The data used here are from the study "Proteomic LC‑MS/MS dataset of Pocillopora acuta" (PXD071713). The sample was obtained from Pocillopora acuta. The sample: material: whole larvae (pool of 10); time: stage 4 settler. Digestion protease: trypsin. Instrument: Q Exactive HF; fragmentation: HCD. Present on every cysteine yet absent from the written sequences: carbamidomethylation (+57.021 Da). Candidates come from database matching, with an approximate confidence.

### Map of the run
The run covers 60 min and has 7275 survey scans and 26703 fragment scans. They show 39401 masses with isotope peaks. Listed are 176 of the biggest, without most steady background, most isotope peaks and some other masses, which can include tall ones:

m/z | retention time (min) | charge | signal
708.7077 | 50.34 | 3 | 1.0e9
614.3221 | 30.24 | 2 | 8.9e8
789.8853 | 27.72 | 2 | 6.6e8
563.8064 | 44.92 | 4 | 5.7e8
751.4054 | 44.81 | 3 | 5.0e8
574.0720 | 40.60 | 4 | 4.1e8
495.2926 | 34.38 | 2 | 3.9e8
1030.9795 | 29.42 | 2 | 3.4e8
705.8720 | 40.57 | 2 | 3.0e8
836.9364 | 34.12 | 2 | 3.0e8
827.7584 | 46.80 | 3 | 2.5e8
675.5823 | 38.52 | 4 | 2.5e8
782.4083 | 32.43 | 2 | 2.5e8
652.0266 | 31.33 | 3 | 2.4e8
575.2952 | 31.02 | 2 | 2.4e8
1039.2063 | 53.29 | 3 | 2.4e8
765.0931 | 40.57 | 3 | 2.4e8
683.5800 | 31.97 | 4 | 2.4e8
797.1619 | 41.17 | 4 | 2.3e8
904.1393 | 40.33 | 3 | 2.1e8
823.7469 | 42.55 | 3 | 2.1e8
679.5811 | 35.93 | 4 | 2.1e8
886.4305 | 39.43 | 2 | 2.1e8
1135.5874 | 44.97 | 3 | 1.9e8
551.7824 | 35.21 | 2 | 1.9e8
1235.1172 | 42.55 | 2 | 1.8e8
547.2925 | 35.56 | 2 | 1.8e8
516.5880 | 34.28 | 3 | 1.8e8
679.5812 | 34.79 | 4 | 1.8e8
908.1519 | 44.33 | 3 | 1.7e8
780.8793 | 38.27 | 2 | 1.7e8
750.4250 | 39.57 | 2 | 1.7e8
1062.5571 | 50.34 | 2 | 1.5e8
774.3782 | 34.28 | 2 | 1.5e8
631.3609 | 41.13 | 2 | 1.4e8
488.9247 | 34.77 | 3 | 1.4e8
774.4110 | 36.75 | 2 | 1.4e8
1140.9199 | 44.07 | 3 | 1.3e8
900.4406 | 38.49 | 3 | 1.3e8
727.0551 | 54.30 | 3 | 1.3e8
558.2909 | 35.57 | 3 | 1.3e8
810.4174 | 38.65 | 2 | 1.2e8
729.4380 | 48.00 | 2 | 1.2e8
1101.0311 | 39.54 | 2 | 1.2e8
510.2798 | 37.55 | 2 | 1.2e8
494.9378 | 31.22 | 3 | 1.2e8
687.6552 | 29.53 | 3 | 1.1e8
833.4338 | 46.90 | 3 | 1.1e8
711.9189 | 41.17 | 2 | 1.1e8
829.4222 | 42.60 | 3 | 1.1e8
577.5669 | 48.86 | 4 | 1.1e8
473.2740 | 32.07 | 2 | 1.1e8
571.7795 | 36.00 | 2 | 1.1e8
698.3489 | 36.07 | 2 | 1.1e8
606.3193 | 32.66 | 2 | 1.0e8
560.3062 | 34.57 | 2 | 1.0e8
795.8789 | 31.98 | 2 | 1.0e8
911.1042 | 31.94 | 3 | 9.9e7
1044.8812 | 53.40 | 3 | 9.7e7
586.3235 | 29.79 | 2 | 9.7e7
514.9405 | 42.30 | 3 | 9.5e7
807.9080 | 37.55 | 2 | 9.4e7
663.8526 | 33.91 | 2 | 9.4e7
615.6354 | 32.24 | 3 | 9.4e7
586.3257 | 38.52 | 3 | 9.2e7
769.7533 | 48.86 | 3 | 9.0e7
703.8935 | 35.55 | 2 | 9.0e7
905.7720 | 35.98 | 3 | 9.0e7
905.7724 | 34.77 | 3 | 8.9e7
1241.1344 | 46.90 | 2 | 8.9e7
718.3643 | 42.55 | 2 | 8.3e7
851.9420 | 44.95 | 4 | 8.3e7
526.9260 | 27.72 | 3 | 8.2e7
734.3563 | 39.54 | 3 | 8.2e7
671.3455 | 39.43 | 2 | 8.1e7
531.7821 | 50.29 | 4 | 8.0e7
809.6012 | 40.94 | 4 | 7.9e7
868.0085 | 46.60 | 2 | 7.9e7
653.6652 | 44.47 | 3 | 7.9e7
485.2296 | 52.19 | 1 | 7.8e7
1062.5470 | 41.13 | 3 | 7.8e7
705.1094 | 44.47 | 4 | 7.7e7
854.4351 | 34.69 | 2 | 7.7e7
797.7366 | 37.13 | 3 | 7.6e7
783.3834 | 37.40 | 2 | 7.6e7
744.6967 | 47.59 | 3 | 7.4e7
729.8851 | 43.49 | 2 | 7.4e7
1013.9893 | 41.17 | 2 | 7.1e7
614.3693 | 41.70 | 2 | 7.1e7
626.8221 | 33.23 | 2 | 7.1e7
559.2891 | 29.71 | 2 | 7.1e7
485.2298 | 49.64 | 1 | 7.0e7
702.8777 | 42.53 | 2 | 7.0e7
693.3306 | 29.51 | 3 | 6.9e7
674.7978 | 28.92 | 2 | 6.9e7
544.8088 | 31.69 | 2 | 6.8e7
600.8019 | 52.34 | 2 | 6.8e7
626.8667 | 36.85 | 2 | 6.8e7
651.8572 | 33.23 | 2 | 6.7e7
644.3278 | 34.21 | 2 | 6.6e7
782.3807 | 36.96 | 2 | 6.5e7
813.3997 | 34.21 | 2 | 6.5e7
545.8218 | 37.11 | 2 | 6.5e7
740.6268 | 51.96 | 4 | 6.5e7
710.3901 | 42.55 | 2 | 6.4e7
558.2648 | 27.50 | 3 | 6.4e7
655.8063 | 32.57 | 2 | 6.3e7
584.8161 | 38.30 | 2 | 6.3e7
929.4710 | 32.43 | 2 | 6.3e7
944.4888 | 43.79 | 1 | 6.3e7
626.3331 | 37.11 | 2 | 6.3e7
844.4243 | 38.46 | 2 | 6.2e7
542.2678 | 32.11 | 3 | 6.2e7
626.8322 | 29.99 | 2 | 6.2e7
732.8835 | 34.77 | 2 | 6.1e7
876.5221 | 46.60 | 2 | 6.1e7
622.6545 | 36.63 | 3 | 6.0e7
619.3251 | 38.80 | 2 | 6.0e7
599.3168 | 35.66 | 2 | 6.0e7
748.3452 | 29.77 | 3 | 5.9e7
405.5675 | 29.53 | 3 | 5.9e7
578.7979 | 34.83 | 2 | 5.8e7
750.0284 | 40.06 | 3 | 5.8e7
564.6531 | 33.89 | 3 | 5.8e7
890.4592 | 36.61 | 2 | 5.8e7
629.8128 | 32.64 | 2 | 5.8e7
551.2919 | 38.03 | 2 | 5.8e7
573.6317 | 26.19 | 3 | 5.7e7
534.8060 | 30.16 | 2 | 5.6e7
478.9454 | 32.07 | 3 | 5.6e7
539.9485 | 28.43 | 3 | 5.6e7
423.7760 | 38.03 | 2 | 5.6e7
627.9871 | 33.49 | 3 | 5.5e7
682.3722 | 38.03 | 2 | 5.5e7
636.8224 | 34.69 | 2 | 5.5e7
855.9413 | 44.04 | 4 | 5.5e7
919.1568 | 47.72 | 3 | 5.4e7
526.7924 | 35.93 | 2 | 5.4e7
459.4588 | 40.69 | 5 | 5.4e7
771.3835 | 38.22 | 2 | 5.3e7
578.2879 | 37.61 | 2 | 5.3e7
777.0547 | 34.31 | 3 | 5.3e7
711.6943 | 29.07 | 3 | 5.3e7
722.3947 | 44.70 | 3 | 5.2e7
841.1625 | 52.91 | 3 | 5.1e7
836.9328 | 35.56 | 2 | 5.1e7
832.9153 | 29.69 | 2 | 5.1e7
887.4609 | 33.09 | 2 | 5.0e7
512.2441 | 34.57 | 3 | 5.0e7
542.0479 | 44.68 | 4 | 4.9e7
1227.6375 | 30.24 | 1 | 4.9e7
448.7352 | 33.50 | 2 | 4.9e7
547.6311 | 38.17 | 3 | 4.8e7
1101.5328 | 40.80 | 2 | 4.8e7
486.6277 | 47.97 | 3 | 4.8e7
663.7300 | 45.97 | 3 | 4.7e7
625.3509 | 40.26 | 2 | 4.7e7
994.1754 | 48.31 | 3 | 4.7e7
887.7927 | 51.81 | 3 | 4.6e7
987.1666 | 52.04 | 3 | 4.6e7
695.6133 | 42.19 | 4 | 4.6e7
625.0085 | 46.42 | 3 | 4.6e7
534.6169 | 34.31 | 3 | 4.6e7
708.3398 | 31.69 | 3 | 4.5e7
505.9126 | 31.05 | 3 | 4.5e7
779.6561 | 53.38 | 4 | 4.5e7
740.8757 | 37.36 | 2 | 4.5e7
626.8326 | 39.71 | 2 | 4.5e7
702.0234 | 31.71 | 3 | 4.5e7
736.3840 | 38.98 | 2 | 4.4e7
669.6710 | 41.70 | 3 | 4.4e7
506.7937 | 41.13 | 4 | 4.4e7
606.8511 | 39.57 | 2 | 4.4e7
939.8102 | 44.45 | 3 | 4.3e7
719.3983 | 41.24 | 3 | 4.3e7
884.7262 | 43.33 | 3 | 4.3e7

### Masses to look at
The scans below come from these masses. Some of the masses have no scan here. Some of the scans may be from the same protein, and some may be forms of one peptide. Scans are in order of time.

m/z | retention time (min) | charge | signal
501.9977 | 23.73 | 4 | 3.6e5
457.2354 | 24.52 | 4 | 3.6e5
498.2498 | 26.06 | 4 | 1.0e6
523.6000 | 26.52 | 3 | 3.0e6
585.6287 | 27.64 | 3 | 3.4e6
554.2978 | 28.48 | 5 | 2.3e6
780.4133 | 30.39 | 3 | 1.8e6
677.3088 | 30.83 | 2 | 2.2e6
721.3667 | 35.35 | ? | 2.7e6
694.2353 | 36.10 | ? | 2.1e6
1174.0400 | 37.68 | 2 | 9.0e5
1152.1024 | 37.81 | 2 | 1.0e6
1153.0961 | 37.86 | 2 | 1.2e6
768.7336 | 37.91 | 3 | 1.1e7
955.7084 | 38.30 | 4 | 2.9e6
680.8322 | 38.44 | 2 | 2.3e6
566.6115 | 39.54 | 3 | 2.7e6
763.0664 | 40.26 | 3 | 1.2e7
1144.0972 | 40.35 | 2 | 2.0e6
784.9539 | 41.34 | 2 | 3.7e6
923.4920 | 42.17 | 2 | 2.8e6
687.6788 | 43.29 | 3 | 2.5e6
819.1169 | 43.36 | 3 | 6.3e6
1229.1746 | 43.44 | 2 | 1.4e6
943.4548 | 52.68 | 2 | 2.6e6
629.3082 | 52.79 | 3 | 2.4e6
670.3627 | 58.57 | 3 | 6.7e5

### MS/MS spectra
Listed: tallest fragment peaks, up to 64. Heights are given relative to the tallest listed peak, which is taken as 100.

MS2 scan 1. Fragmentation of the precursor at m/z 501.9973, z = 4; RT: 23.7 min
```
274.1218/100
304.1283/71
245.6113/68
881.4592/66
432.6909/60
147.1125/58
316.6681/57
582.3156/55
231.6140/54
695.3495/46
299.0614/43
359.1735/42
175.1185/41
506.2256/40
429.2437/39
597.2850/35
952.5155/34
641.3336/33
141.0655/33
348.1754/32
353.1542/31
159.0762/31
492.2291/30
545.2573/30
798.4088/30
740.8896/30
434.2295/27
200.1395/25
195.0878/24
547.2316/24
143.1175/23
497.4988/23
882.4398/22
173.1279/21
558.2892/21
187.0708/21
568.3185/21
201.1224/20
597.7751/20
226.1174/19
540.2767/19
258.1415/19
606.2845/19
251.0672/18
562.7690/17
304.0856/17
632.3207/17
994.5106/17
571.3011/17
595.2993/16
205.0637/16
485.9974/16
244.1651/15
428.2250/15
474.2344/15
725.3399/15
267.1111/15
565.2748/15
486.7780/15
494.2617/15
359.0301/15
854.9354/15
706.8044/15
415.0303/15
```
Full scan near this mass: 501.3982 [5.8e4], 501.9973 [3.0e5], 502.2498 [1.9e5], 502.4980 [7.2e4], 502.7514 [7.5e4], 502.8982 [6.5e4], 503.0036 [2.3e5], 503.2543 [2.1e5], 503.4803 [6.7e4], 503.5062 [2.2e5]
Identified fragments:
y1: 147.1125
y4: 429.2437
y5: 558.2892
y6: 695.3495
y6++: 348.1754
y8: 881.4592
y10++: 571.3011
b2: 195.0878
b4: 353.1542
b5++: 245.6113
b6: 547.2316
b6++: 274.1218
b8++: 359.1735
b9++: 432.6909
b10++: 506.2256
b11++: 562.7690
b12++: 606.2845
b16+++: 545.2573
y2-NH3: 258.1415
y5-H2O: 540.2767
b12-H2O++: 597.2850
precursor-CH4SO++++: 485.9974
precursor-H2O++++: 497.4988
int. GT-H2O: 141.0655
int. GT: 159.0762
int. LS-CO: 173.1279
int. EG: 187.0708
int. LS: 201.1224
int. GM(ox): 205.0637
int. PQ: 226.1174
Peptide: HGTGHGIGM(ox)FLSVHEGPQK
Estimated confidence: confident, 99%

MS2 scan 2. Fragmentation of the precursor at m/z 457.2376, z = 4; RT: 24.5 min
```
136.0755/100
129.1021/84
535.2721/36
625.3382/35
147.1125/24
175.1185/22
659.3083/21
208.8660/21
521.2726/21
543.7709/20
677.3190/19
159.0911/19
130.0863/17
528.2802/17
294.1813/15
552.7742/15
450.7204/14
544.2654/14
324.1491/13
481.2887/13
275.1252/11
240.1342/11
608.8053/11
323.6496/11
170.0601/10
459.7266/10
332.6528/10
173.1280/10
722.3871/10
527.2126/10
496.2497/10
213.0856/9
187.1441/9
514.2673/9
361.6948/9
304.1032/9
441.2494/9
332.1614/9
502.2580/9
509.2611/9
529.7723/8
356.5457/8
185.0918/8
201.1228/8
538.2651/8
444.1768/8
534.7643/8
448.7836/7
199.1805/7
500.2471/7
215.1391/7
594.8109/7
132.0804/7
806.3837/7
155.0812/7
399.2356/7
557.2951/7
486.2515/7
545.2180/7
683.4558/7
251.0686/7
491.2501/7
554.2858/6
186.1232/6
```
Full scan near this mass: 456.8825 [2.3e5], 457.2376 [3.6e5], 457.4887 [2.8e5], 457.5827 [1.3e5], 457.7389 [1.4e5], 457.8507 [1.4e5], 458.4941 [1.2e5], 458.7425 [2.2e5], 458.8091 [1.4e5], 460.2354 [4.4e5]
Identified fragments:
y1: 147.1125
y2: 294.1813
y3: 441.2494
y4: 528.2802
y5: 625.3382
y6: 722.3871
y6++: 361.6948
b8++: 459.7266
b9++: 509.2611
b10++: 552.7742
y1-H2O: 129.1021
y1-NH3: 130.0863
b2-H2O: 240.1342
b8-H2O++: 450.7204
b9-H2O++: 500.2471
b10-H2O++: 543.7709
b10-NH3++: 544.2654
int. PSF: 332.1614
Peptide: EKHVEHGTVSPPSFFK
Estimated confidence: confident, 99%

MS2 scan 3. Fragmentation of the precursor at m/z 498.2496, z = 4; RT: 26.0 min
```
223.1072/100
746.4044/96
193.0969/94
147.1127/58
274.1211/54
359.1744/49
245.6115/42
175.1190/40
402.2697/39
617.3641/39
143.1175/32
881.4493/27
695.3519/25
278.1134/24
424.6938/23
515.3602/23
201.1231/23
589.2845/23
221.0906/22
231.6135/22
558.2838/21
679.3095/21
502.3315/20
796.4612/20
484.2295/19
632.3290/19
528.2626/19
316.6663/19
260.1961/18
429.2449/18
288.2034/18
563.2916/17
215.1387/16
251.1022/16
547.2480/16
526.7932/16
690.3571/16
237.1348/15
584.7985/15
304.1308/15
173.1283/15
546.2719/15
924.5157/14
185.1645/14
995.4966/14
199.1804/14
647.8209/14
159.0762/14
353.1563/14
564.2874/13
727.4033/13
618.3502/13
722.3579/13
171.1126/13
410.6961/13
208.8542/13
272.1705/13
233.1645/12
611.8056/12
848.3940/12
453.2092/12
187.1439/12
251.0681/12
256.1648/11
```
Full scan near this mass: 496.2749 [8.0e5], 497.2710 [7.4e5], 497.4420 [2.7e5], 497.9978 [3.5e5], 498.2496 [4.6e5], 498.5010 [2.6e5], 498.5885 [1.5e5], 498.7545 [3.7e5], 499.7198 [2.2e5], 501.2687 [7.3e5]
Identified fragments:
y1: 147.1127
y4: 429.2449
y5: 558.2838
y6: 695.3519
y8: 881.4493
y15+++: 546.2719
b4: 353.1563
b5++: 245.6115
b6++: 274.1211
b8++: 359.1744
b9: 848.3940
b9++: 424.6938
b13++: 647.8209
b12-H2O++: 589.2845
int. SVHE: 453.2092
Peptide: HGTGHGIGMFLSVHEGPQK selected as M+1
Estimated confidence: confident, 99%

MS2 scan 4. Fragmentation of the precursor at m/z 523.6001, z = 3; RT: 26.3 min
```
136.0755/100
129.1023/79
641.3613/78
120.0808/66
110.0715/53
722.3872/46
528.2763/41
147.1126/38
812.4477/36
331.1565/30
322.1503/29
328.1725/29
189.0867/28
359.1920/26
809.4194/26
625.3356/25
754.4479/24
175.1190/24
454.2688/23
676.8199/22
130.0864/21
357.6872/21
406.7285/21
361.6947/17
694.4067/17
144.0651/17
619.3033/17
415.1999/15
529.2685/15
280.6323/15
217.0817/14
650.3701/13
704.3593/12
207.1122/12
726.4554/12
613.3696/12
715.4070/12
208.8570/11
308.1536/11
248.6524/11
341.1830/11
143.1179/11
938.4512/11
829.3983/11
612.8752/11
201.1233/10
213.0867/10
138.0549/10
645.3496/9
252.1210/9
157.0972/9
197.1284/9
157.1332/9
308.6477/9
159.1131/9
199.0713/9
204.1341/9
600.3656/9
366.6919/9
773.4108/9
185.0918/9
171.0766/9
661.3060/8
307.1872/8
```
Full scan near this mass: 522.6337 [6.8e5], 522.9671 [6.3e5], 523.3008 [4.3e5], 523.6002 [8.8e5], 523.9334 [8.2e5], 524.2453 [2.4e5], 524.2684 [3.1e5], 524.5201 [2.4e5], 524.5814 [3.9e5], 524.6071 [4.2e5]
Relative to scan 2, the neutral mass is about 257.14 Da lighter. Shared peaks include scan 2's y1, y4, y5, y6 and y6++. Shifted by that mass, divided by the ion's charge: scan 2's b8++ to 331.1565 (b6++ here).
Identified fragments:
y1: 147.1126
y4: 528.2763
y5: 625.3356
y6: 722.3872
y6++: 361.6947
y7: 809.4194
b4++: 252.1210
b5++: 280.6323
b6: 661.3060
b6++: 331.1565
y1-H2O: 129.1023
y1-NH3: 130.0864
b6-H2O++: 322.1503
b8-H2O: 829.3983
b8-H2O++: 415.1999
immonium H: 110.0715
immonium F: 120.0808
Peptide: HVEHGTVSPPSFFK
Estimated confidence: confident, 99%

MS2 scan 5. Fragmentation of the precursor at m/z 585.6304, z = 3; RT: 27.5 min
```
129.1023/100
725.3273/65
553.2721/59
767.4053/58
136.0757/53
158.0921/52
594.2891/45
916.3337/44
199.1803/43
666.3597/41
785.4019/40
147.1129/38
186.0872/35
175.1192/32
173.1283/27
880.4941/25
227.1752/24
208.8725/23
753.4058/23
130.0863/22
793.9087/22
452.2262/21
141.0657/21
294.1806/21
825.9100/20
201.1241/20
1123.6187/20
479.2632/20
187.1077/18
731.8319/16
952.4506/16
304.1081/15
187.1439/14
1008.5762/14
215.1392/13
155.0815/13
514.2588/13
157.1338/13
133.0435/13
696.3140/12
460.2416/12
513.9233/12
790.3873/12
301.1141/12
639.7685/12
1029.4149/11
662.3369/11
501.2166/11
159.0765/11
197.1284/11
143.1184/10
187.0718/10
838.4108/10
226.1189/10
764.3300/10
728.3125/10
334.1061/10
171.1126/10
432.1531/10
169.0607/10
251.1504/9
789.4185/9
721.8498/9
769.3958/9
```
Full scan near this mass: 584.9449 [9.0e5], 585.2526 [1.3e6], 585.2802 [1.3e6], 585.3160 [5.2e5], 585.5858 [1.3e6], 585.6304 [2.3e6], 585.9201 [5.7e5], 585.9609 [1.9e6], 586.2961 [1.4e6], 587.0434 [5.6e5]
Identified fragments:
y1: 175.1192
y3: 452.2262
y4: 553.2721
y5: 666.3597
y6: 767.4053
y7: 880.4941
y8: 1008.5762
y9: 1123.6187
y13++: 785.4019
b2: 186.0872
y13-CH4SO++: 753.4058
b2-NH3: 169.0607
a2: 158.0921
int. GEM(ox): 334.1061
immonium Y: 136.0757
Peptide: NAGEM(ox)IDKLTLTYNR
Estimated confidence: confident, 99%
Looks chimeric with: FGNHGCEGGLMDNAFK, 3+, precursor 585.25. Ions: y1 147.1129, y2 294.1806, y4 479.2632, y5 594.2891, y6 725.3273, y7 838.4108, b9 916.3337, y9 952.4506

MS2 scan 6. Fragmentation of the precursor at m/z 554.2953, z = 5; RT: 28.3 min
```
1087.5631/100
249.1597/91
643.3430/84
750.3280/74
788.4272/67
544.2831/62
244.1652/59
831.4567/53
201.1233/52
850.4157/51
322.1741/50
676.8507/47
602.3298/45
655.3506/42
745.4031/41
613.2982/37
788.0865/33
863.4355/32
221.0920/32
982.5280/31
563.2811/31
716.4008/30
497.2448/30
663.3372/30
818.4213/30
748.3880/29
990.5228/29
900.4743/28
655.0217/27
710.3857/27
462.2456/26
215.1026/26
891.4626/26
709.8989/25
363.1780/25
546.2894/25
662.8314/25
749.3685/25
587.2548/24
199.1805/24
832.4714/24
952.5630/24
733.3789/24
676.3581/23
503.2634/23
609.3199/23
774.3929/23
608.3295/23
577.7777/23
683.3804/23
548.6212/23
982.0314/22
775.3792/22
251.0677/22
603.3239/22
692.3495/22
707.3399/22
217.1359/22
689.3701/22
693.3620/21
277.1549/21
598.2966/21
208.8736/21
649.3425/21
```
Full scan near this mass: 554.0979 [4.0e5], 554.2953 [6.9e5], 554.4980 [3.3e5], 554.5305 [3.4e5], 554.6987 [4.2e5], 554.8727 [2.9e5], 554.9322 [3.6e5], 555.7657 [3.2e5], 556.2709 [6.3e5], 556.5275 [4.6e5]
Identified fragments:
y2: 244.1652
y6: 689.3701
y9: 990.5228
y10: 1087.5631
y10++: 544.2831
y11++: 608.3295
y16++: 900.4743
y17++: 982.0314
y17+++: 655.0217
y19+++: 716.4008
y20+++: 745.4031
y22+++: 788.0865
b2: 277.1549
b13++: 655.3506
b20+++: 693.3620
b22+++: 774.3929
b16-H2O++: 831.4567
a2: 249.1597
y22+++ isotope: 788.4272
y17++ isotope: 982.5280
Peptide: IYGAGASALYDKVEIKPSDVDKTTPK selected as M+1
Estimated confidence: confident, 99%

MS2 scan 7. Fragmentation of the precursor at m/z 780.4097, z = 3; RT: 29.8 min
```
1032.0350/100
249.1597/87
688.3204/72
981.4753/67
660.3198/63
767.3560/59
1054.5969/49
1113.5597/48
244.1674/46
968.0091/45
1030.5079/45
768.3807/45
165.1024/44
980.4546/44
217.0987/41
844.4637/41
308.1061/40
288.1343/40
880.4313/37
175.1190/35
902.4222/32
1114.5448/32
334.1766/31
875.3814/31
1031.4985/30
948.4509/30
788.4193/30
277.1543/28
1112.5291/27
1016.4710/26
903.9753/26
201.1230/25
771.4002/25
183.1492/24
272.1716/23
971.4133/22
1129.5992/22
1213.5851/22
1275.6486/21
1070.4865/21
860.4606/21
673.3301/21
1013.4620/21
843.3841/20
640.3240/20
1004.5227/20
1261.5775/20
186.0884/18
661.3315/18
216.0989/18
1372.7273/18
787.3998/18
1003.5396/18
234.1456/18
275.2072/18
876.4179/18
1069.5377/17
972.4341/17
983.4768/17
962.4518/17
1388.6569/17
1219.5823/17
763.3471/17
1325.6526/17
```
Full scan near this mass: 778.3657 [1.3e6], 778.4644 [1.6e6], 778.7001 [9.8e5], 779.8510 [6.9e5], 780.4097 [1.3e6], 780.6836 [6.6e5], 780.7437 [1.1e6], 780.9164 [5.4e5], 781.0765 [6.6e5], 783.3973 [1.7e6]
Identified fragments:
y6: 660.3198
y7: 788.4193
y10: 1129.5992
y12: 1372.7273
y15++: 860.4606
y16++: 903.9753
y18++: 968.0091
y19++: 1003.5396
y20++: 1032.0350
y21++: 1113.5597
b2: 277.1543
b3: 334.1766
b8-H2O: 673.3301
a2: 249.1597
int. GAG: 186.0884
int. GAS: 216.0989
Peptide: IYGAGASALYDKVEIKPSDVDK
Estimated confidence: probable, 90%

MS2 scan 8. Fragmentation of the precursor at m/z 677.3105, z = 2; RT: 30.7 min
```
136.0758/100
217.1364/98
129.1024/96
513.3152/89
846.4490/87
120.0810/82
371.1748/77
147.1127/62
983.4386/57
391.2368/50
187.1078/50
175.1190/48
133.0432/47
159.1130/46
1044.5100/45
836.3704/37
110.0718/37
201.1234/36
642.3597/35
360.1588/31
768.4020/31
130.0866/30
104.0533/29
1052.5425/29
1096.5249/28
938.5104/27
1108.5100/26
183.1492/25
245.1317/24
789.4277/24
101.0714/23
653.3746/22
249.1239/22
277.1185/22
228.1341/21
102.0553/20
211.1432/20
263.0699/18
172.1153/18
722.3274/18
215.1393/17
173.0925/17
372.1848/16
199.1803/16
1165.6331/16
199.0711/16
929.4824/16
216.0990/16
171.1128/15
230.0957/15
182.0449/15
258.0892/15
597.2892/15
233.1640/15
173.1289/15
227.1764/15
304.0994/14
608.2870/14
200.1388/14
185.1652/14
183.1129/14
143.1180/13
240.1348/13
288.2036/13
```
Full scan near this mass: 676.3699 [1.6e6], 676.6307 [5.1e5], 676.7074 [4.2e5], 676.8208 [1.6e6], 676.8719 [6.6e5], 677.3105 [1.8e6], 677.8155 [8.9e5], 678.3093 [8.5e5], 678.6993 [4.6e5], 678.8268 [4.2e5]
Identified fragments:
y1: 147.1127
y3: 391.2368
y5: 608.2870
y6: 722.3274
y7: 836.3704
y8: 983.4386
y9: 1096.5249
y10++: 597.2892
b2: 258.0892
b3: 371.1748
y1-H2O: 129.1024
y1-NH3: 130.0866
a1: 133.0432
a2: 230.0957
immonium F: 120.0810
Peptide: CPLFNNGCPFK
Estimated confidence: confident, 99%
Looks chimeric with: SVLNGLDVEHIR, 2+, precursor 676.37. Ions: y1 175.1190, b2 187.1078, y2 288.2036, y5 653.3746, y6 768.4020, y8 938.5104, y9 1052.5425, y10 1165.6331

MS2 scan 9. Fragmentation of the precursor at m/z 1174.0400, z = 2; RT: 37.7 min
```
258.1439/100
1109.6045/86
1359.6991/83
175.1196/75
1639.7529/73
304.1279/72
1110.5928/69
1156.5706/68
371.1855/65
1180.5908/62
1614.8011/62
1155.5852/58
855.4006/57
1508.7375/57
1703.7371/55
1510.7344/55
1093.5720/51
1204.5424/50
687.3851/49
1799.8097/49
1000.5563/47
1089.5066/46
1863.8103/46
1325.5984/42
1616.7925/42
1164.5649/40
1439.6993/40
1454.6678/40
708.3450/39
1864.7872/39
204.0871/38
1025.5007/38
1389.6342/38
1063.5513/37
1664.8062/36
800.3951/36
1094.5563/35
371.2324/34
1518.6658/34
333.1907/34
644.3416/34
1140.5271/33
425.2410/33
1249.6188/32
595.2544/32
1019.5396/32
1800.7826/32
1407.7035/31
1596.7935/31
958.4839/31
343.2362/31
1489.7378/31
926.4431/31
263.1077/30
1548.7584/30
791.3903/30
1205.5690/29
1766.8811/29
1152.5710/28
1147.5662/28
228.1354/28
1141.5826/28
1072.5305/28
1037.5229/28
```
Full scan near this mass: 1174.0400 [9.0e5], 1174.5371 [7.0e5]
Identified fragments:
y1: 175.1196
y3: 333.1907
y5: 595.2544
y6: 708.3450
y7: 855.4006
y8: 926.4431
y9: 1089.5066
y10: 1204.5424
y12: 1389.6342
y13: 1518.6658
y15: 1703.7371
y16: 1863.8103
b3: 258.1439
b4: 371.2324
b6: 644.3416
b9: 958.4839
b10: 1072.5305
b15: 1639.7529
y13-CH4SO: 1454.6678
a4: 343.2362
Peptide: TGVILCGQENADYAFLM(ox)DASR
Estimated confidence: confident, 99%

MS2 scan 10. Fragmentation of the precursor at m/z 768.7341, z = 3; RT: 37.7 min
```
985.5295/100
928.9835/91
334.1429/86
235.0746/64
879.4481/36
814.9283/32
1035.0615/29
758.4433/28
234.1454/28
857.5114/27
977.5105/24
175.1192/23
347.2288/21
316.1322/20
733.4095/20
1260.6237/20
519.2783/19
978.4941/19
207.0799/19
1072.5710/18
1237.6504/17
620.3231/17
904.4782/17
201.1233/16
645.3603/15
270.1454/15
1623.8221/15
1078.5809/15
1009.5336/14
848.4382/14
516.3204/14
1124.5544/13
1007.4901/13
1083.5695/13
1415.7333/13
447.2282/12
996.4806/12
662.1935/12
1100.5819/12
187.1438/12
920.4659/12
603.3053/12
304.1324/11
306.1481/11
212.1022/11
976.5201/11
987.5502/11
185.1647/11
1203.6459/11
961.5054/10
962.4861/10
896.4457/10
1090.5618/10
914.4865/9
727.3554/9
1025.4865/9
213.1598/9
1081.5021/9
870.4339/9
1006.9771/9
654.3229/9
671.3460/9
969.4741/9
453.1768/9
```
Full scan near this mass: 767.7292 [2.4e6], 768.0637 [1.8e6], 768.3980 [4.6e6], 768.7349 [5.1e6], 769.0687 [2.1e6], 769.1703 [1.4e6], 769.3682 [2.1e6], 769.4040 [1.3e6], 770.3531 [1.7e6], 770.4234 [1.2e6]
Identified fragments:
y2: 234.1454
y3: 347.2288
y5: 519.2783
y6: 620.3231
y7: 733.4095
y8: 848.4382
y10: 1090.5618
y11: 1203.6459
y13: 1415.7333
y15++: 814.9283
y16++: 879.4481
y17++: 928.9835
y19++: 1035.0615
y20++: 1078.5809
b2: 235.0746
b3: 334.1429
b4: 447.2282
y6-NH3: 603.3053
y17-NH3++: 920.4659
y18-H2O++: 976.5201
b3-CH4SO: 270.1454
b3-H2O: 316.1322
a2: 207.0799
a3: 306.1481
int. VI-CO: 185.1647
int. LS: 201.1233
int. VI: 213.1598
Peptide: M(ox)SVIVEGRPDIELDLTGDLSK selected as M+1
Estimated confidence: confident, 99%

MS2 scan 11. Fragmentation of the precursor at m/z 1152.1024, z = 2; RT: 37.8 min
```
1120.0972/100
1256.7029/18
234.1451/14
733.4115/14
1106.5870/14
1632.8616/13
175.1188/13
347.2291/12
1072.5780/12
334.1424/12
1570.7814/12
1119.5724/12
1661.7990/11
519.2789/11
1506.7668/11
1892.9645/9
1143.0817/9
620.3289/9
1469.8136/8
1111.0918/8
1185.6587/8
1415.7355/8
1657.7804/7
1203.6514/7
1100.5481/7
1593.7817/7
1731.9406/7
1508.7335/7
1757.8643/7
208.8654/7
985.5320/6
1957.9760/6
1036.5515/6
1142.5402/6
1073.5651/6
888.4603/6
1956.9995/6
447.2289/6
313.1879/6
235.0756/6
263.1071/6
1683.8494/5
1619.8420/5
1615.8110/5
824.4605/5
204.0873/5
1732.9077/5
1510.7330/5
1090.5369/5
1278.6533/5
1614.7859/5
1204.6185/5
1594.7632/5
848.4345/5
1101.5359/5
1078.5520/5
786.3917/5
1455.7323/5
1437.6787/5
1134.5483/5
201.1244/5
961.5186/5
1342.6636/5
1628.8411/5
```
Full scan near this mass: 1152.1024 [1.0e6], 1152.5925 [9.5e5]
Identified fragments:
y2: 234.1451
y3: 347.2291
y5: 519.2789
y6: 620.3289
y7: 733.4115
y8: 848.4345
y9: 961.5186
y11: 1203.6514
y13: 1415.7355
y15: 1628.8411
y16: 1757.8643
b2: 235.0756
b3: 334.1424
b4: 447.2289
b8: 888.4603
b9: 985.5320
b10: 1100.5481
b12: 1342.6636
b13: 1455.7323
b14: 1570.7814
b15: 1683.8494
y11-H2O: 1185.6587
b8-CH4SO: 824.4605
b18-CH4SO: 1892.9645
precursor-CH4SO++: 1120.0972
precursor-H2O++: 1143.0817
Peptide: M(ox)SVIVEGRPDIELDLTGDLSK
Estimated confidence: probable, 90%

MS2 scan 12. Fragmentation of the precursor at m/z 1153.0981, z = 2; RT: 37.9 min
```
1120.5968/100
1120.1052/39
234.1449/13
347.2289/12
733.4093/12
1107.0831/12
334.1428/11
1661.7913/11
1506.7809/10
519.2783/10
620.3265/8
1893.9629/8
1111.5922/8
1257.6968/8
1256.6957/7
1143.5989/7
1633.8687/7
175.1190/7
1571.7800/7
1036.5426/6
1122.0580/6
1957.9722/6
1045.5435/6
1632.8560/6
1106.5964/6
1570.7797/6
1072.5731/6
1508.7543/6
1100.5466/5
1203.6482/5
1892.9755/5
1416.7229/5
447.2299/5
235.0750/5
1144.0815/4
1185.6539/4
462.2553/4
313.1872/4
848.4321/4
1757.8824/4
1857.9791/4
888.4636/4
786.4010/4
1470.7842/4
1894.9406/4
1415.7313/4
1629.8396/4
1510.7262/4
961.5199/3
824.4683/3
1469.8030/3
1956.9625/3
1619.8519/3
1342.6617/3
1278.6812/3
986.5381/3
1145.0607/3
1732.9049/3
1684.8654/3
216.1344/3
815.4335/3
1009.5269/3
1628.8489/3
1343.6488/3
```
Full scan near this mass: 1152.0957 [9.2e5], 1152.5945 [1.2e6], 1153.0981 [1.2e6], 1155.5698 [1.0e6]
Identified fragments:
y2: 234.1449
y3: 347.2289
y4: 462.2553
y5: 519.2783
y6: 620.3265
y7: 733.4093
y8: 848.4321
y9: 961.5199
y11: 1203.6482
y13: 1415.7313
y15: 1628.8489
y16: 1757.8824
b2: 235.0750
b3: 334.1428
b4: 447.2299
b8: 888.4636
b10: 1100.5466
b12: 1342.6617
b14: 1570.7797
b18: 1956.9625
y2-H2O: 216.1344
b8-CH4SO: 824.4683
b10-CH4SO: 1036.5426
b14-CH4SO: 1506.7809
y13 isotope: 1416.7229
b14 isotope: 1571.7800
y15 isotope: 1629.8396
b18 isotope: 1957.9722
Peptide: M(ox)SVIVEGRPDIELDLTGDLSK selected as M+2
Estimated confidence: confident, 99%

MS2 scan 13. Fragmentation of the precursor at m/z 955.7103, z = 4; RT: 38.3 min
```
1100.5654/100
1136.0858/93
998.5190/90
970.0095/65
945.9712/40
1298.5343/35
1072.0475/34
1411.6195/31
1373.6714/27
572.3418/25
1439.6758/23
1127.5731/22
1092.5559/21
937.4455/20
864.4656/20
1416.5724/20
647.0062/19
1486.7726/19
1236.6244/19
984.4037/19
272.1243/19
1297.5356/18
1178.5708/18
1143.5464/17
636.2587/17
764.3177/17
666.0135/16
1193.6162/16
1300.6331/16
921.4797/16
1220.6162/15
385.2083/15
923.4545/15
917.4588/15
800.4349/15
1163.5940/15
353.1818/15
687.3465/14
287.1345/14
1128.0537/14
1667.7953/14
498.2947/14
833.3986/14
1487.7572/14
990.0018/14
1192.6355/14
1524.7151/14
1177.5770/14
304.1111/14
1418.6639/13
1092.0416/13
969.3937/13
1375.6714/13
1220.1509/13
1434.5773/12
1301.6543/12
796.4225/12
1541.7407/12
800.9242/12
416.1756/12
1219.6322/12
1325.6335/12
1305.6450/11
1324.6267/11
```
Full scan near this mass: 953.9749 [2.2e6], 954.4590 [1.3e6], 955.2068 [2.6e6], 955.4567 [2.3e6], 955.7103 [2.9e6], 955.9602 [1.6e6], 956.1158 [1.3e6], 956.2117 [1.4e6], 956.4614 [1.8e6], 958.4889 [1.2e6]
Identified fragments:
y8: 917.4588
y10: 1236.6244
y11: 1373.6714
y11++: 687.3465
y12: 1486.7726
y13++: 800.4349
y15++: 864.4656
y16++: 921.4797
y17++: 970.0095
y17+++: 647.0062
y18++: 998.5190
y18+++: 666.0135
y19++: 1072.0475
y20++: 1100.5654
y21++: 1136.0858
y22++: 1192.6355
y24++: 1300.6331
b3: 287.1345
b4: 416.1756
b6: 636.2587
b7: 764.3177
b9: 984.4037
b13: 1434.5773
y18-NH3++: 990.0018
y20-NH3++: 1092.0416
y21-NH3++: 1127.5731
b13-H2O: 1416.5724
Peptide: SAQEGYQGYSFDTIAGFGPNGAIIHYRPEESTNLK selected as M+2
Estimated confidence: confident, 99%

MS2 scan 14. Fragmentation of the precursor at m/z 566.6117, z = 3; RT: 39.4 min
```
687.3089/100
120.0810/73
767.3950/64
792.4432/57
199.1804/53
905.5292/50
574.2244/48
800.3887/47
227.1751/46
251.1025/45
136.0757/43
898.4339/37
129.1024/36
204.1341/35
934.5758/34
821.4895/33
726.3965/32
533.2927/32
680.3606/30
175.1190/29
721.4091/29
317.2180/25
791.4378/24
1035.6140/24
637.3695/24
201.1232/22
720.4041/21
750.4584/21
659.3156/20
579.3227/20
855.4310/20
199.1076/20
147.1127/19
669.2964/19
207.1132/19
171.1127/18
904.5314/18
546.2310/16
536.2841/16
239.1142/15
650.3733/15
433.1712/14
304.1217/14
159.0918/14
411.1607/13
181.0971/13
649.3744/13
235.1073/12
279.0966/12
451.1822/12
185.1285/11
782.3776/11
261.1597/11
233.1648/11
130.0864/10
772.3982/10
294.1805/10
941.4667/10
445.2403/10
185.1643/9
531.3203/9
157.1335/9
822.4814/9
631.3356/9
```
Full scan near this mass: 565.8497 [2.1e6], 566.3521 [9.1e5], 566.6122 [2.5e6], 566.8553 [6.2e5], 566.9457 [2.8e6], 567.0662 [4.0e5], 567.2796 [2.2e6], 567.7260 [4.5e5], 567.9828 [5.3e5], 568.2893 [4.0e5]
Identified fragments:
y1: 147.1127
y2: 204.1341
y3: 317.2180
y5: 533.2927
y6: 680.3606
y7: 767.3950
y8: 898.4339
b2: 239.1142
b4: 411.1607
b5: 574.2244
b6: 687.3089
b7: 800.3887
y1-H2O: 129.1024
y1-NH3: 130.0864
b6-H2O: 669.2964
b7-H2O: 782.3776
a5: 546.2310
a6: 659.3156
a7: 772.3982
int. SFSE: 451.1822
immonium F: 120.0810
immonium Y: 136.0757
Peptide: THGDYLLMSFSEIGK
Estimated confidence: confident, 99%

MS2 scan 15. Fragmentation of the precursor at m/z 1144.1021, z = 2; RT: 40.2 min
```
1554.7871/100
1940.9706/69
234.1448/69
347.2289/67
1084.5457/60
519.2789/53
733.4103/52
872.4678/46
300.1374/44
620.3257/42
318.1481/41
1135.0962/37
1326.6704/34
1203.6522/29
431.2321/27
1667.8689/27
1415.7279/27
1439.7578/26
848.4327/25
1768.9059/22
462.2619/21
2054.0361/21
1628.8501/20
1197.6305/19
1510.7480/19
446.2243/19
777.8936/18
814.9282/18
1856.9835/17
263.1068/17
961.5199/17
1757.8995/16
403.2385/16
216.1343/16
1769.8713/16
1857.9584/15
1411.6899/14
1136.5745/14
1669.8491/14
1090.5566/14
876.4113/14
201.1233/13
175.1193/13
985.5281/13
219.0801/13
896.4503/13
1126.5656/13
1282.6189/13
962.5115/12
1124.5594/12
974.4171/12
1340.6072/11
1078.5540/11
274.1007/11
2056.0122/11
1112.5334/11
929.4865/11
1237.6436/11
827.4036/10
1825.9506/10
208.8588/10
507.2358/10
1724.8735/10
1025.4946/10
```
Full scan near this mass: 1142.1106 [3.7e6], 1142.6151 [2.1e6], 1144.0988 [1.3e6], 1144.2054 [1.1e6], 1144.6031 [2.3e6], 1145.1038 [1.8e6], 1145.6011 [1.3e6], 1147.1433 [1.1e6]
Relative to scan 11, this peptide measures about 16.00 Da lighter. The peaks in common include scan 11's y6, y7, y8, y9, y11, y13, y15 and y16. Shifted by that mass: that scan's b2 to 219.0801, b3 to 318.1481, b4 to 431.2321, b8 to 872.4678, b10 to 1084.5457.
Identified fragments:
y2: 234.1448
y3: 347.2289
y5: 519.2789
y6: 620.3257
y7: 733.4103
y8: 848.4327
y9: 961.5199
y10: 1090.5566
y11: 1203.6522
y13: 1415.7279
y15: 1628.8501
y15++: 814.9282
y16: 1757.8995
y18++: 985.5281
b2: 219.0801
b3: 318.1481
b4: 431.2321
b8: 872.4678
b10: 1084.5457
b11: 1197.6305
b12: 1326.6704
b13: 1439.7578
b14: 1554.7871
b14++: 777.8936
b15: 1667.8689
b16: 1768.9059
b17: 1825.9506
b18: 1940.9706
b19: 2054.0361
y2-H2O: 216.1343
b3-H2O: 300.1374
a4: 403.2385
precursor-H2O++: 1135.0962
int. LS: 201.1233
Peptide: MSVIVEGRPDIELDLTGDLSK
Estimated confidence: probable, 90%

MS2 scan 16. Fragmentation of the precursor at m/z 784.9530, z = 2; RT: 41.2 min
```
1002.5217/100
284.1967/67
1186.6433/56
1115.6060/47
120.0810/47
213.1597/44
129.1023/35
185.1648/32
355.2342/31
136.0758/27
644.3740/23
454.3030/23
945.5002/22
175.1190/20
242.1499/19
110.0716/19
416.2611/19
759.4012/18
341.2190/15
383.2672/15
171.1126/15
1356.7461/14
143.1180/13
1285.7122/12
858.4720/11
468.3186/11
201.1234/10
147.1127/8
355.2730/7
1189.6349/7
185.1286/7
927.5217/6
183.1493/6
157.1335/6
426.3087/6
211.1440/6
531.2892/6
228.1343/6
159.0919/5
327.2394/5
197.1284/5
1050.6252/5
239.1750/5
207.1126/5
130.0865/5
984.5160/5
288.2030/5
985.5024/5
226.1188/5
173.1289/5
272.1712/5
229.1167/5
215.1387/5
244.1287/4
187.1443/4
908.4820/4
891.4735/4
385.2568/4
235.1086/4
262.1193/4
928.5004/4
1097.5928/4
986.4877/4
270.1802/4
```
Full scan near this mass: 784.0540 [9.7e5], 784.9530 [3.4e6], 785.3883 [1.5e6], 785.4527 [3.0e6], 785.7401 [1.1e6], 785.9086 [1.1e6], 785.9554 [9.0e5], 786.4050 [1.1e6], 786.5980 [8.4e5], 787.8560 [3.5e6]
Identified fragments:
y1: 175.1190
y2: 288.2030
y3: 416.2611
y4: 531.2892
y5: 644.3740
y6: 759.4012
y7: 858.4720
y8: 945.5002
y9: 1002.5217
y10: 1115.6060
y11: 1186.6433
y12: 1285.7122
y13: 1356.7461
b2: 213.1597
b3: 284.1967
b4: 383.2672
b5: 454.3030
y9-H2O: 984.5160
y9-NH3: 985.5024
y10-H2O: 1097.5928
a2: 185.1648
a4: 355.2730
a5: 426.3087
int. AV-CO: 143.1180
int. IA-CO: 157.1335
int. AV: 171.1126
int. IA: 185.1286
int. DL-CO: 201.1234
int. GSV-H2O: 226.1188
int. DL: 229.1167
int. QL: 242.1499
int. GSV: 244.1287
int. VAIG: 341.2190
int. IAVA: 355.2342
Peptide: VIAVAIGSVDLDQLR
Estimated confidence: confident, 99%

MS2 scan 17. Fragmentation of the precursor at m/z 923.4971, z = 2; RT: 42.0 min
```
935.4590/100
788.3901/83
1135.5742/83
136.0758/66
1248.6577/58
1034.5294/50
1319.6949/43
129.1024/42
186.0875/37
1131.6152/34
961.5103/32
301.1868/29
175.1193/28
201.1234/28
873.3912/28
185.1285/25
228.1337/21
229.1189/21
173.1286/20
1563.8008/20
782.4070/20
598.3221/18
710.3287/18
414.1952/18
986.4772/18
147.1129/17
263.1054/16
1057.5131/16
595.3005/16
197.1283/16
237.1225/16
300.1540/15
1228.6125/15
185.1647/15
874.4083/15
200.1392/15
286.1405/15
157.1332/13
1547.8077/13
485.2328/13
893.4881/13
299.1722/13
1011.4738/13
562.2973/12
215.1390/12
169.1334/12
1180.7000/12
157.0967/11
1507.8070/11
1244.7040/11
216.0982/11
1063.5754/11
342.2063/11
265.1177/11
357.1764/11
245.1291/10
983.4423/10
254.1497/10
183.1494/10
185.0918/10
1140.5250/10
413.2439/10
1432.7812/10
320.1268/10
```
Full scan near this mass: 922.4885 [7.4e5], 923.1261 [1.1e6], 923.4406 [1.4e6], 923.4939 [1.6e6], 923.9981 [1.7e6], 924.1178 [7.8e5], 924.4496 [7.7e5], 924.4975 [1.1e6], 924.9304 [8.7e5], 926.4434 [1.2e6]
Identified fragments:
y1: 175.1193
y5: 562.2973
y7: 788.3901
y8: 935.4590
y9: 1034.5294
y10: 1135.5742
y11: 1248.6577
y12: 1319.6949
y13: 1432.7812
y14: 1547.8077
b2: 186.0875
b3: 299.1722
b4: 414.1952
b6: 598.3221
int. DLA: 300.1540
int. QID: 357.1764
Peptide: GQIDLALTVFPETTQGR
Estimated confidence: probable, 90%

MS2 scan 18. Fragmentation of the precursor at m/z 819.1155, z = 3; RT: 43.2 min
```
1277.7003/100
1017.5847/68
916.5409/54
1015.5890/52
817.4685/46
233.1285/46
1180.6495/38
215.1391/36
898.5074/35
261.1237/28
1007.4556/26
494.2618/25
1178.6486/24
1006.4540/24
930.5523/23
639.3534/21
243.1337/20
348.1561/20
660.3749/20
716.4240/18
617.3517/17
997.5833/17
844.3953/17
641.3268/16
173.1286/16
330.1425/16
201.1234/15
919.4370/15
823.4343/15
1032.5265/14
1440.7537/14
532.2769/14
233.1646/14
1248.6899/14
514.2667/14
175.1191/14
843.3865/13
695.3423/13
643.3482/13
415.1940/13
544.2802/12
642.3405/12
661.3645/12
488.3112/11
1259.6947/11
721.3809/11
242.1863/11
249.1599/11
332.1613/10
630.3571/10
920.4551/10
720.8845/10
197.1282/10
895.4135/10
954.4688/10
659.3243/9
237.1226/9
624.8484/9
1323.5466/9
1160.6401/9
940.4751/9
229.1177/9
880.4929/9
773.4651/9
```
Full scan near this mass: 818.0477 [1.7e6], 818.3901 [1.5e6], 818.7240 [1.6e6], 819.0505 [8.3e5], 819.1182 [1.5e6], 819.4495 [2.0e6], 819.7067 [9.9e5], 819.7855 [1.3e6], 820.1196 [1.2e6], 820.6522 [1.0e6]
Identified fragments:
y4: 488.3112
y5: 617.3517
y6: 716.4240
y7: 817.4685
y8: 930.5523
y9: 1017.5847
y10: 1180.6495
y11: 1277.7003
y11++: 639.3534
y12: 1440.7537
y12++: 720.8845
b2: 243.1337
b9: 1015.5890
b10: 1178.6486
y11-H2O: 1259.6947
b8-H2O: 898.5074
b10-H2O: 1160.6401
a2: 215.1391
int. TV-CO: 173.1286
int. TV: 201.1234
int. VE: 229.1177
int. YP-CO: 233.1285
int. LK: 242.1863
int. YP: 261.1237
int. PYS-H2O: 330.1425
int. PAY: 332.1613
int. PYS: 348.1561
int. PAYTV: 532.2769
int. PAYTVY: 695.3423
y12++ isotope: 721.3809
Peptide: EILKPAYTVYPYSLTVEEIVK
Estimated confidence: confident, 99%

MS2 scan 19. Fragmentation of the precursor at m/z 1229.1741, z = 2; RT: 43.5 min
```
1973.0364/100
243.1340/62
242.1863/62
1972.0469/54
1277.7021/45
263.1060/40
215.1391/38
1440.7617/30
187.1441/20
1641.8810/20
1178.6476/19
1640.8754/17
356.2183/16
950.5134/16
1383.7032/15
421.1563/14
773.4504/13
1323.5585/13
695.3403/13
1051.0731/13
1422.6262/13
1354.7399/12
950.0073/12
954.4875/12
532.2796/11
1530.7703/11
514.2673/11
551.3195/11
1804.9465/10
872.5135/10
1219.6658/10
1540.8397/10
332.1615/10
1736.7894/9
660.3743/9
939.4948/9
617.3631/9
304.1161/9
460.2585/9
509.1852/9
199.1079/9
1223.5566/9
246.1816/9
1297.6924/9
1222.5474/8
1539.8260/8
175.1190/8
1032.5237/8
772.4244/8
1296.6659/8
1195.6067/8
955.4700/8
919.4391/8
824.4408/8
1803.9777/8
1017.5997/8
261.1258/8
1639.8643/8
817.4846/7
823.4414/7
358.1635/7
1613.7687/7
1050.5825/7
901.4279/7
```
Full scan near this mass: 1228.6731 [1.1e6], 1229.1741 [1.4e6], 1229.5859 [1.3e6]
Identified fragments:
y2: 246.1816
y11: 1277.7021
y12: 1440.7617
y13: 1539.8260
y14: 1640.8754
y17: 1972.0469
b2: 243.1340
b3: 356.2183
b10: 1178.6476
a2: 215.1391
precursor-NH3++: 1219.6658
int. PAY: 332.1615
int. VEE: 358.1635
int. KPAY: 460.2585
int. PAYTV: 532.2796
int. PAYTVY: 695.3403
y13 isotope: 1540.8397
y14 isotope: 1641.8810
y17 isotope: 1973.0364
Peptide: EILKPAYTVYPYSLTVEEIVK selected as M+2
Estimated confidence: probable, 90%

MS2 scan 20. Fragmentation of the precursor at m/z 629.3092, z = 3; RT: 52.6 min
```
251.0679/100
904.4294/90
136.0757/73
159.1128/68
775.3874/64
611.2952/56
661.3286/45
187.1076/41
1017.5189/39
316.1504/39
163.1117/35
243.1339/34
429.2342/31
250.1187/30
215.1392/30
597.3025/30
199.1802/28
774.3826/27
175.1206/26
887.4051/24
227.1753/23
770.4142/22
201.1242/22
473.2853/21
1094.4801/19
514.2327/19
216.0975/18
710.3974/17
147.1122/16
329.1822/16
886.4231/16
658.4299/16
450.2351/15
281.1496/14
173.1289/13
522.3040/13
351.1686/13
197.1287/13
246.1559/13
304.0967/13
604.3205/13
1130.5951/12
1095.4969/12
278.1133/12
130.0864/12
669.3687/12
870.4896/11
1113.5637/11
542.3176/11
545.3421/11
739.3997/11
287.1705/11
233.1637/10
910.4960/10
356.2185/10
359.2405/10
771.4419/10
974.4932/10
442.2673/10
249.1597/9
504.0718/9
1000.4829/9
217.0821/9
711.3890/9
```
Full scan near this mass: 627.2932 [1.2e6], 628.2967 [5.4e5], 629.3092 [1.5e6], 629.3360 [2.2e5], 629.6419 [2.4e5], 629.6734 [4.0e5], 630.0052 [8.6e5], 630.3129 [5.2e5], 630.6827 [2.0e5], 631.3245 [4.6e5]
Identified fragments:
y1: 147.1122
y3: 351.1686
y4: 514.2327
y6: 774.3826
y8: 974.4932
y15++: 886.4231
b2: 278.1133
y1-NH3: 130.0864
y3-CH4SO: 287.1705
y4-CH4SO: 450.2351
y5-CH4SO: 597.3025
y8-CH4SO: 910.4960
b10-NH3: 1095.4969
a2: 250.1187
immonium Y: 136.0757
Peptide: NYSEFSLASLLFYGM(ox)K
Estimated confidence: probable, 90%

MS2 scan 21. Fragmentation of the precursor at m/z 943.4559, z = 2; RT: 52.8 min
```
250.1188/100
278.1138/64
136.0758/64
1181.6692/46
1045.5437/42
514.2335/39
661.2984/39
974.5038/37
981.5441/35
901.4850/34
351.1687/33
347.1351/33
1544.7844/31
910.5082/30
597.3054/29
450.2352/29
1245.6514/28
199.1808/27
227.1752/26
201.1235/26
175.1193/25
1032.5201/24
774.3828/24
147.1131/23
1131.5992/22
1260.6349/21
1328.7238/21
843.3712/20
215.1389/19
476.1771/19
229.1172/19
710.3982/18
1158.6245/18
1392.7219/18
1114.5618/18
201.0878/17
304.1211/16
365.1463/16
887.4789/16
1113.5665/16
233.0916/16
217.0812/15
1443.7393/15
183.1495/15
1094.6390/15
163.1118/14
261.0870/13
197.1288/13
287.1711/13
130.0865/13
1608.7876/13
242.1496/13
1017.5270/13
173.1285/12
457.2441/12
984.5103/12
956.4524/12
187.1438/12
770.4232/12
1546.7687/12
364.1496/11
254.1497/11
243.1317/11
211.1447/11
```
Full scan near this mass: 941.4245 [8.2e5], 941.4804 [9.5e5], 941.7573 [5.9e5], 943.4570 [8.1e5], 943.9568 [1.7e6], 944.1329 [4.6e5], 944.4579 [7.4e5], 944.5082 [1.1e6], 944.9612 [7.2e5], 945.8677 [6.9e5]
The same neutral mass as scan 20, at another charge and at about the same time. The peaks in common include that scan's b2, y1, y3, y4, y6 and y8.
Identified fragments:
y1: 147.1131
y3: 351.1687
y4: 514.2335
y5: 661.2984
y6: 774.3828
y7: 887.4789
y8: 974.5038
y9: 1045.5437
y10: 1158.6245
y11: 1245.6514
y12: 1392.7219
y14: 1608.7876
b2: 278.1138
b3: 365.1463
y1-NH3: 130.0865
y3-CH4SO: 287.1711
y4-CH4SO: 450.2352
y5-CH4SO: 597.3054
y8-CH4SO: 910.5082
y9-CH4SO: 981.5441
y12-CH4SO: 1328.7238
b2-NH3: 261.0870
b3-H2O: 347.1351
b4-H2O: 476.1771
a2: 250.1188
int. SL-CO: 173.1285
int. LL-CO: 199.1808
int. SL: 201.1235
int. SE: 217.0812
int. LL: 227.1752
int. SEF: 364.1496
immonium Y: 136.0758
Peptide: NYSEFSLASLLFYGM(ox)K
Estimated confidence: confident, 99%

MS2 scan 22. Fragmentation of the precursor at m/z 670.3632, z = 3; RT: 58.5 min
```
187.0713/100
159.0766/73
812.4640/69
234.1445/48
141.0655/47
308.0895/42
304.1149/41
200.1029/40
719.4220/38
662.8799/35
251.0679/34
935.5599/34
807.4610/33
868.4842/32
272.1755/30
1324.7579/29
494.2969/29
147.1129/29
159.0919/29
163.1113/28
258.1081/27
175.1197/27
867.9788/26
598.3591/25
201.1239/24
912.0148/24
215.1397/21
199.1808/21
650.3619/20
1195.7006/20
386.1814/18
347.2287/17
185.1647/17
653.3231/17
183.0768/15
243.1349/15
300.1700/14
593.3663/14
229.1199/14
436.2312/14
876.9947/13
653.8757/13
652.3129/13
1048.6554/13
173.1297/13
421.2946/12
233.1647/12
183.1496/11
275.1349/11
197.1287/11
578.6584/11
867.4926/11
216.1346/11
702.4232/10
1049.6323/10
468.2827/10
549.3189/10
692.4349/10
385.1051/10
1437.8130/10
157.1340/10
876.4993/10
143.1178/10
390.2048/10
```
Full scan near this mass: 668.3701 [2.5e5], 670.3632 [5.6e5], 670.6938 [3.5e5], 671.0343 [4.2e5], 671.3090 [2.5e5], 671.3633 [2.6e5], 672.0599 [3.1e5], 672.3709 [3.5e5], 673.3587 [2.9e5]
Identified fragments:
y1: 147.1129
y2: 234.1445
y3: 347.2287
y4: 494.2969
y5: 593.3663
y6: 692.4349
y7: 807.4610
y8: 935.5599
y8++: 468.2827
y10: 1195.7006
y10++: 598.3591
y11: 1324.7579
y11++: 662.8799
y12++: 719.4220
y13++: 812.4640
y14++: 876.4993
y15++: 912.0148
b2: 187.0713
b3: 258.1081
y2-H2O: 216.1346
y11-H2O++: 653.8757
y14-H2O++: 867.4926
y14-NH3++: 867.9788
a2: 159.0766
int. LS-CO: 173.1297
int. AQ: 200.1029
int. LS: 201.1239
int. IE-CO: 215.1397
int. IE: 243.1349
int. WI-CO: 272.1755
int. WI: 300.1700
int. AQW: 386.1814
int. IEF: 390.2048
immonium W: 159.0919
y14-NH3++ isotope: 868.4842
y14++ isotope: 876.9947
Peptide: GEAQWIEFLKDVVFLSK
Estimated confidence: confident, 99%

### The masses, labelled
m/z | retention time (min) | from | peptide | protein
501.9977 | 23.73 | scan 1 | HGTGHGIGM(ox)FLSVHEGPQK | Uncharacterized protein (A0AAU9VQF5)
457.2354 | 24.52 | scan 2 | EKHVEHGTVSPPSFFK | Uncharacterized protein (A0A3M6TD29)
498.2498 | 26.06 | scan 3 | HGTGHGIGMFLSVHEGPQK selected as M+1 | Uncharacterized protein (A0AAU9VQF5)
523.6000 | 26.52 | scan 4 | HVEHGTVSPPSFFK | Uncharacterized protein (A0A3M6TD29)
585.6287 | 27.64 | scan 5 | NAGEM(ox)IDKLTLTYNR | ATP synthase subunit gamma (A0AAU9Y2A7)
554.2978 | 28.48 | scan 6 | IYGAGASALYDKVEIKPSDVDKTTPK selected as M+1 | ATP synthase subunit gamma (A0AAU9Y2A7)
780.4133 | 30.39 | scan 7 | IYGAGASALYDKVEIKPSDVDK | ATP synthase subunit gamma (A0AAU9Y2A7)
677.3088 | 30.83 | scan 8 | CPLFNNGCPFK | Uncharacterized protein (A0A3M6TD29)
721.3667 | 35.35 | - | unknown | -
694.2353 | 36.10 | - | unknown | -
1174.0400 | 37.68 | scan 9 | TGVILCGQENADYAFLM(ox)DASR | Uncharacterized protein (A0AAU9WNF8)
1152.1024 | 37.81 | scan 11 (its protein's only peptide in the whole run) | M(ox)SVIVEGRPDIELDLTGDLSK | Rho GDP-dissociation inhibitor 3 (A0A3M6TY20) (rests on one peptide)
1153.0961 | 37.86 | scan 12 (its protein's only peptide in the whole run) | M(ox)SVIVEGRPDIELDLTGDLSK selected as M+2 | Rho GDP-dissociation inhibitor 3 (A0A3M6TY20) (rests on one peptide)
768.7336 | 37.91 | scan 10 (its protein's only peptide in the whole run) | M(ox)SVIVEGRPDIELDLTGDLSK selected as M+1 | Rho GDP-dissociation inhibitor 3 (A0A3M6TY20) (rests on one peptide)
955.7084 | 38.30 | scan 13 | SAQEGYQGYSFDTIAGFGPNGAIIHYRPEESTNLK selected as M+2 | Uncharacterized protein (A0AAU9VQF5)
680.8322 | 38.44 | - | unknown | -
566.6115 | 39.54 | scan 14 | THGDYLLMSFSEIGK | ATP synthase subunit gamma (A0AAU9Y2A7)
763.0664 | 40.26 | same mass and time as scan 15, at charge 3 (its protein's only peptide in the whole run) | MSVIVEGRPDIELDLTGDLSK | Rho GDP-dissociation inhibitor 3 (A0A3M6TY20) (rests on one peptide)
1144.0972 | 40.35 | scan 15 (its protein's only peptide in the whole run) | MSVIVEGRPDIELDLTGDLSK | Rho GDP-dissociation inhibitor 3 (A0A3M6TY20) (rests on one peptide)
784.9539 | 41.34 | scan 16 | VIAVAIGSVDLDQLR | Uncharacterized protein (A0AAU9WNF8)
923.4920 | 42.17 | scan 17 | GQIDLALTVFPETTQGR | Uncharacterized protein (A0AAU9VQF5)
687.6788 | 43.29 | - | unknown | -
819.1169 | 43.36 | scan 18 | EILKPAYTVYPYSLTVEEIVK | Uncharacterized protein (A0A3M6TD29)
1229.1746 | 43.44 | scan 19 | EILKPAYTVYPYSLTVEEIVK selected as M+2 | Uncharacterized protein (A0A3M6TD29)
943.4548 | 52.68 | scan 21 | NYSEFSLASLLFYGM(ox)K | ATP synthase subunit gamma (A0AAU9Y2A7)
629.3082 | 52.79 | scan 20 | NYSEFSLASLLFYGM(ox)K | ATP synthase subunit gamma (A0AAU9Y2A7)
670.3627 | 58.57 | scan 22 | GEAQWIEFLKDVVFLSK | Uncharacterized protein (A0A3M6TD29)

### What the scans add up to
- Scans 1, 3, 13 and 17: 3 peptides of Uncharacterized protein (PMEA_00000450, A0AAU9VQF5, Pocillopora meandrina). These scans cover residues 397-431, 476-492 and 511-529 of its 678 residues.
- Scans 2, 4, 8, 18, 19 and 22: 5 peptides of Uncharacterized protein (pdam_00013548, A0A3M6TD29, Pocillopora damicornis). These scans cover residues 164-174, 195-227 and 240-260 of its 369 residues.
- Scans 5, 6, 7, 14, 20 and 21: 5 peptides of ATP synthase subunit gamma (PMEA_00035681, A0AAU9Y2A7, Pocillopora meandrina). These scans cover residues 67-92, 145-159, 231-246 and 266-280 of its 301 residues.
- Scans 9 and 16: 2 peptides of Uncharacterized protein (PMEA_00008451, A0AAU9WNF8, Pocillopora meandrina). These scans cover residues 941-961 and 1092-1106 of its 1962 residues.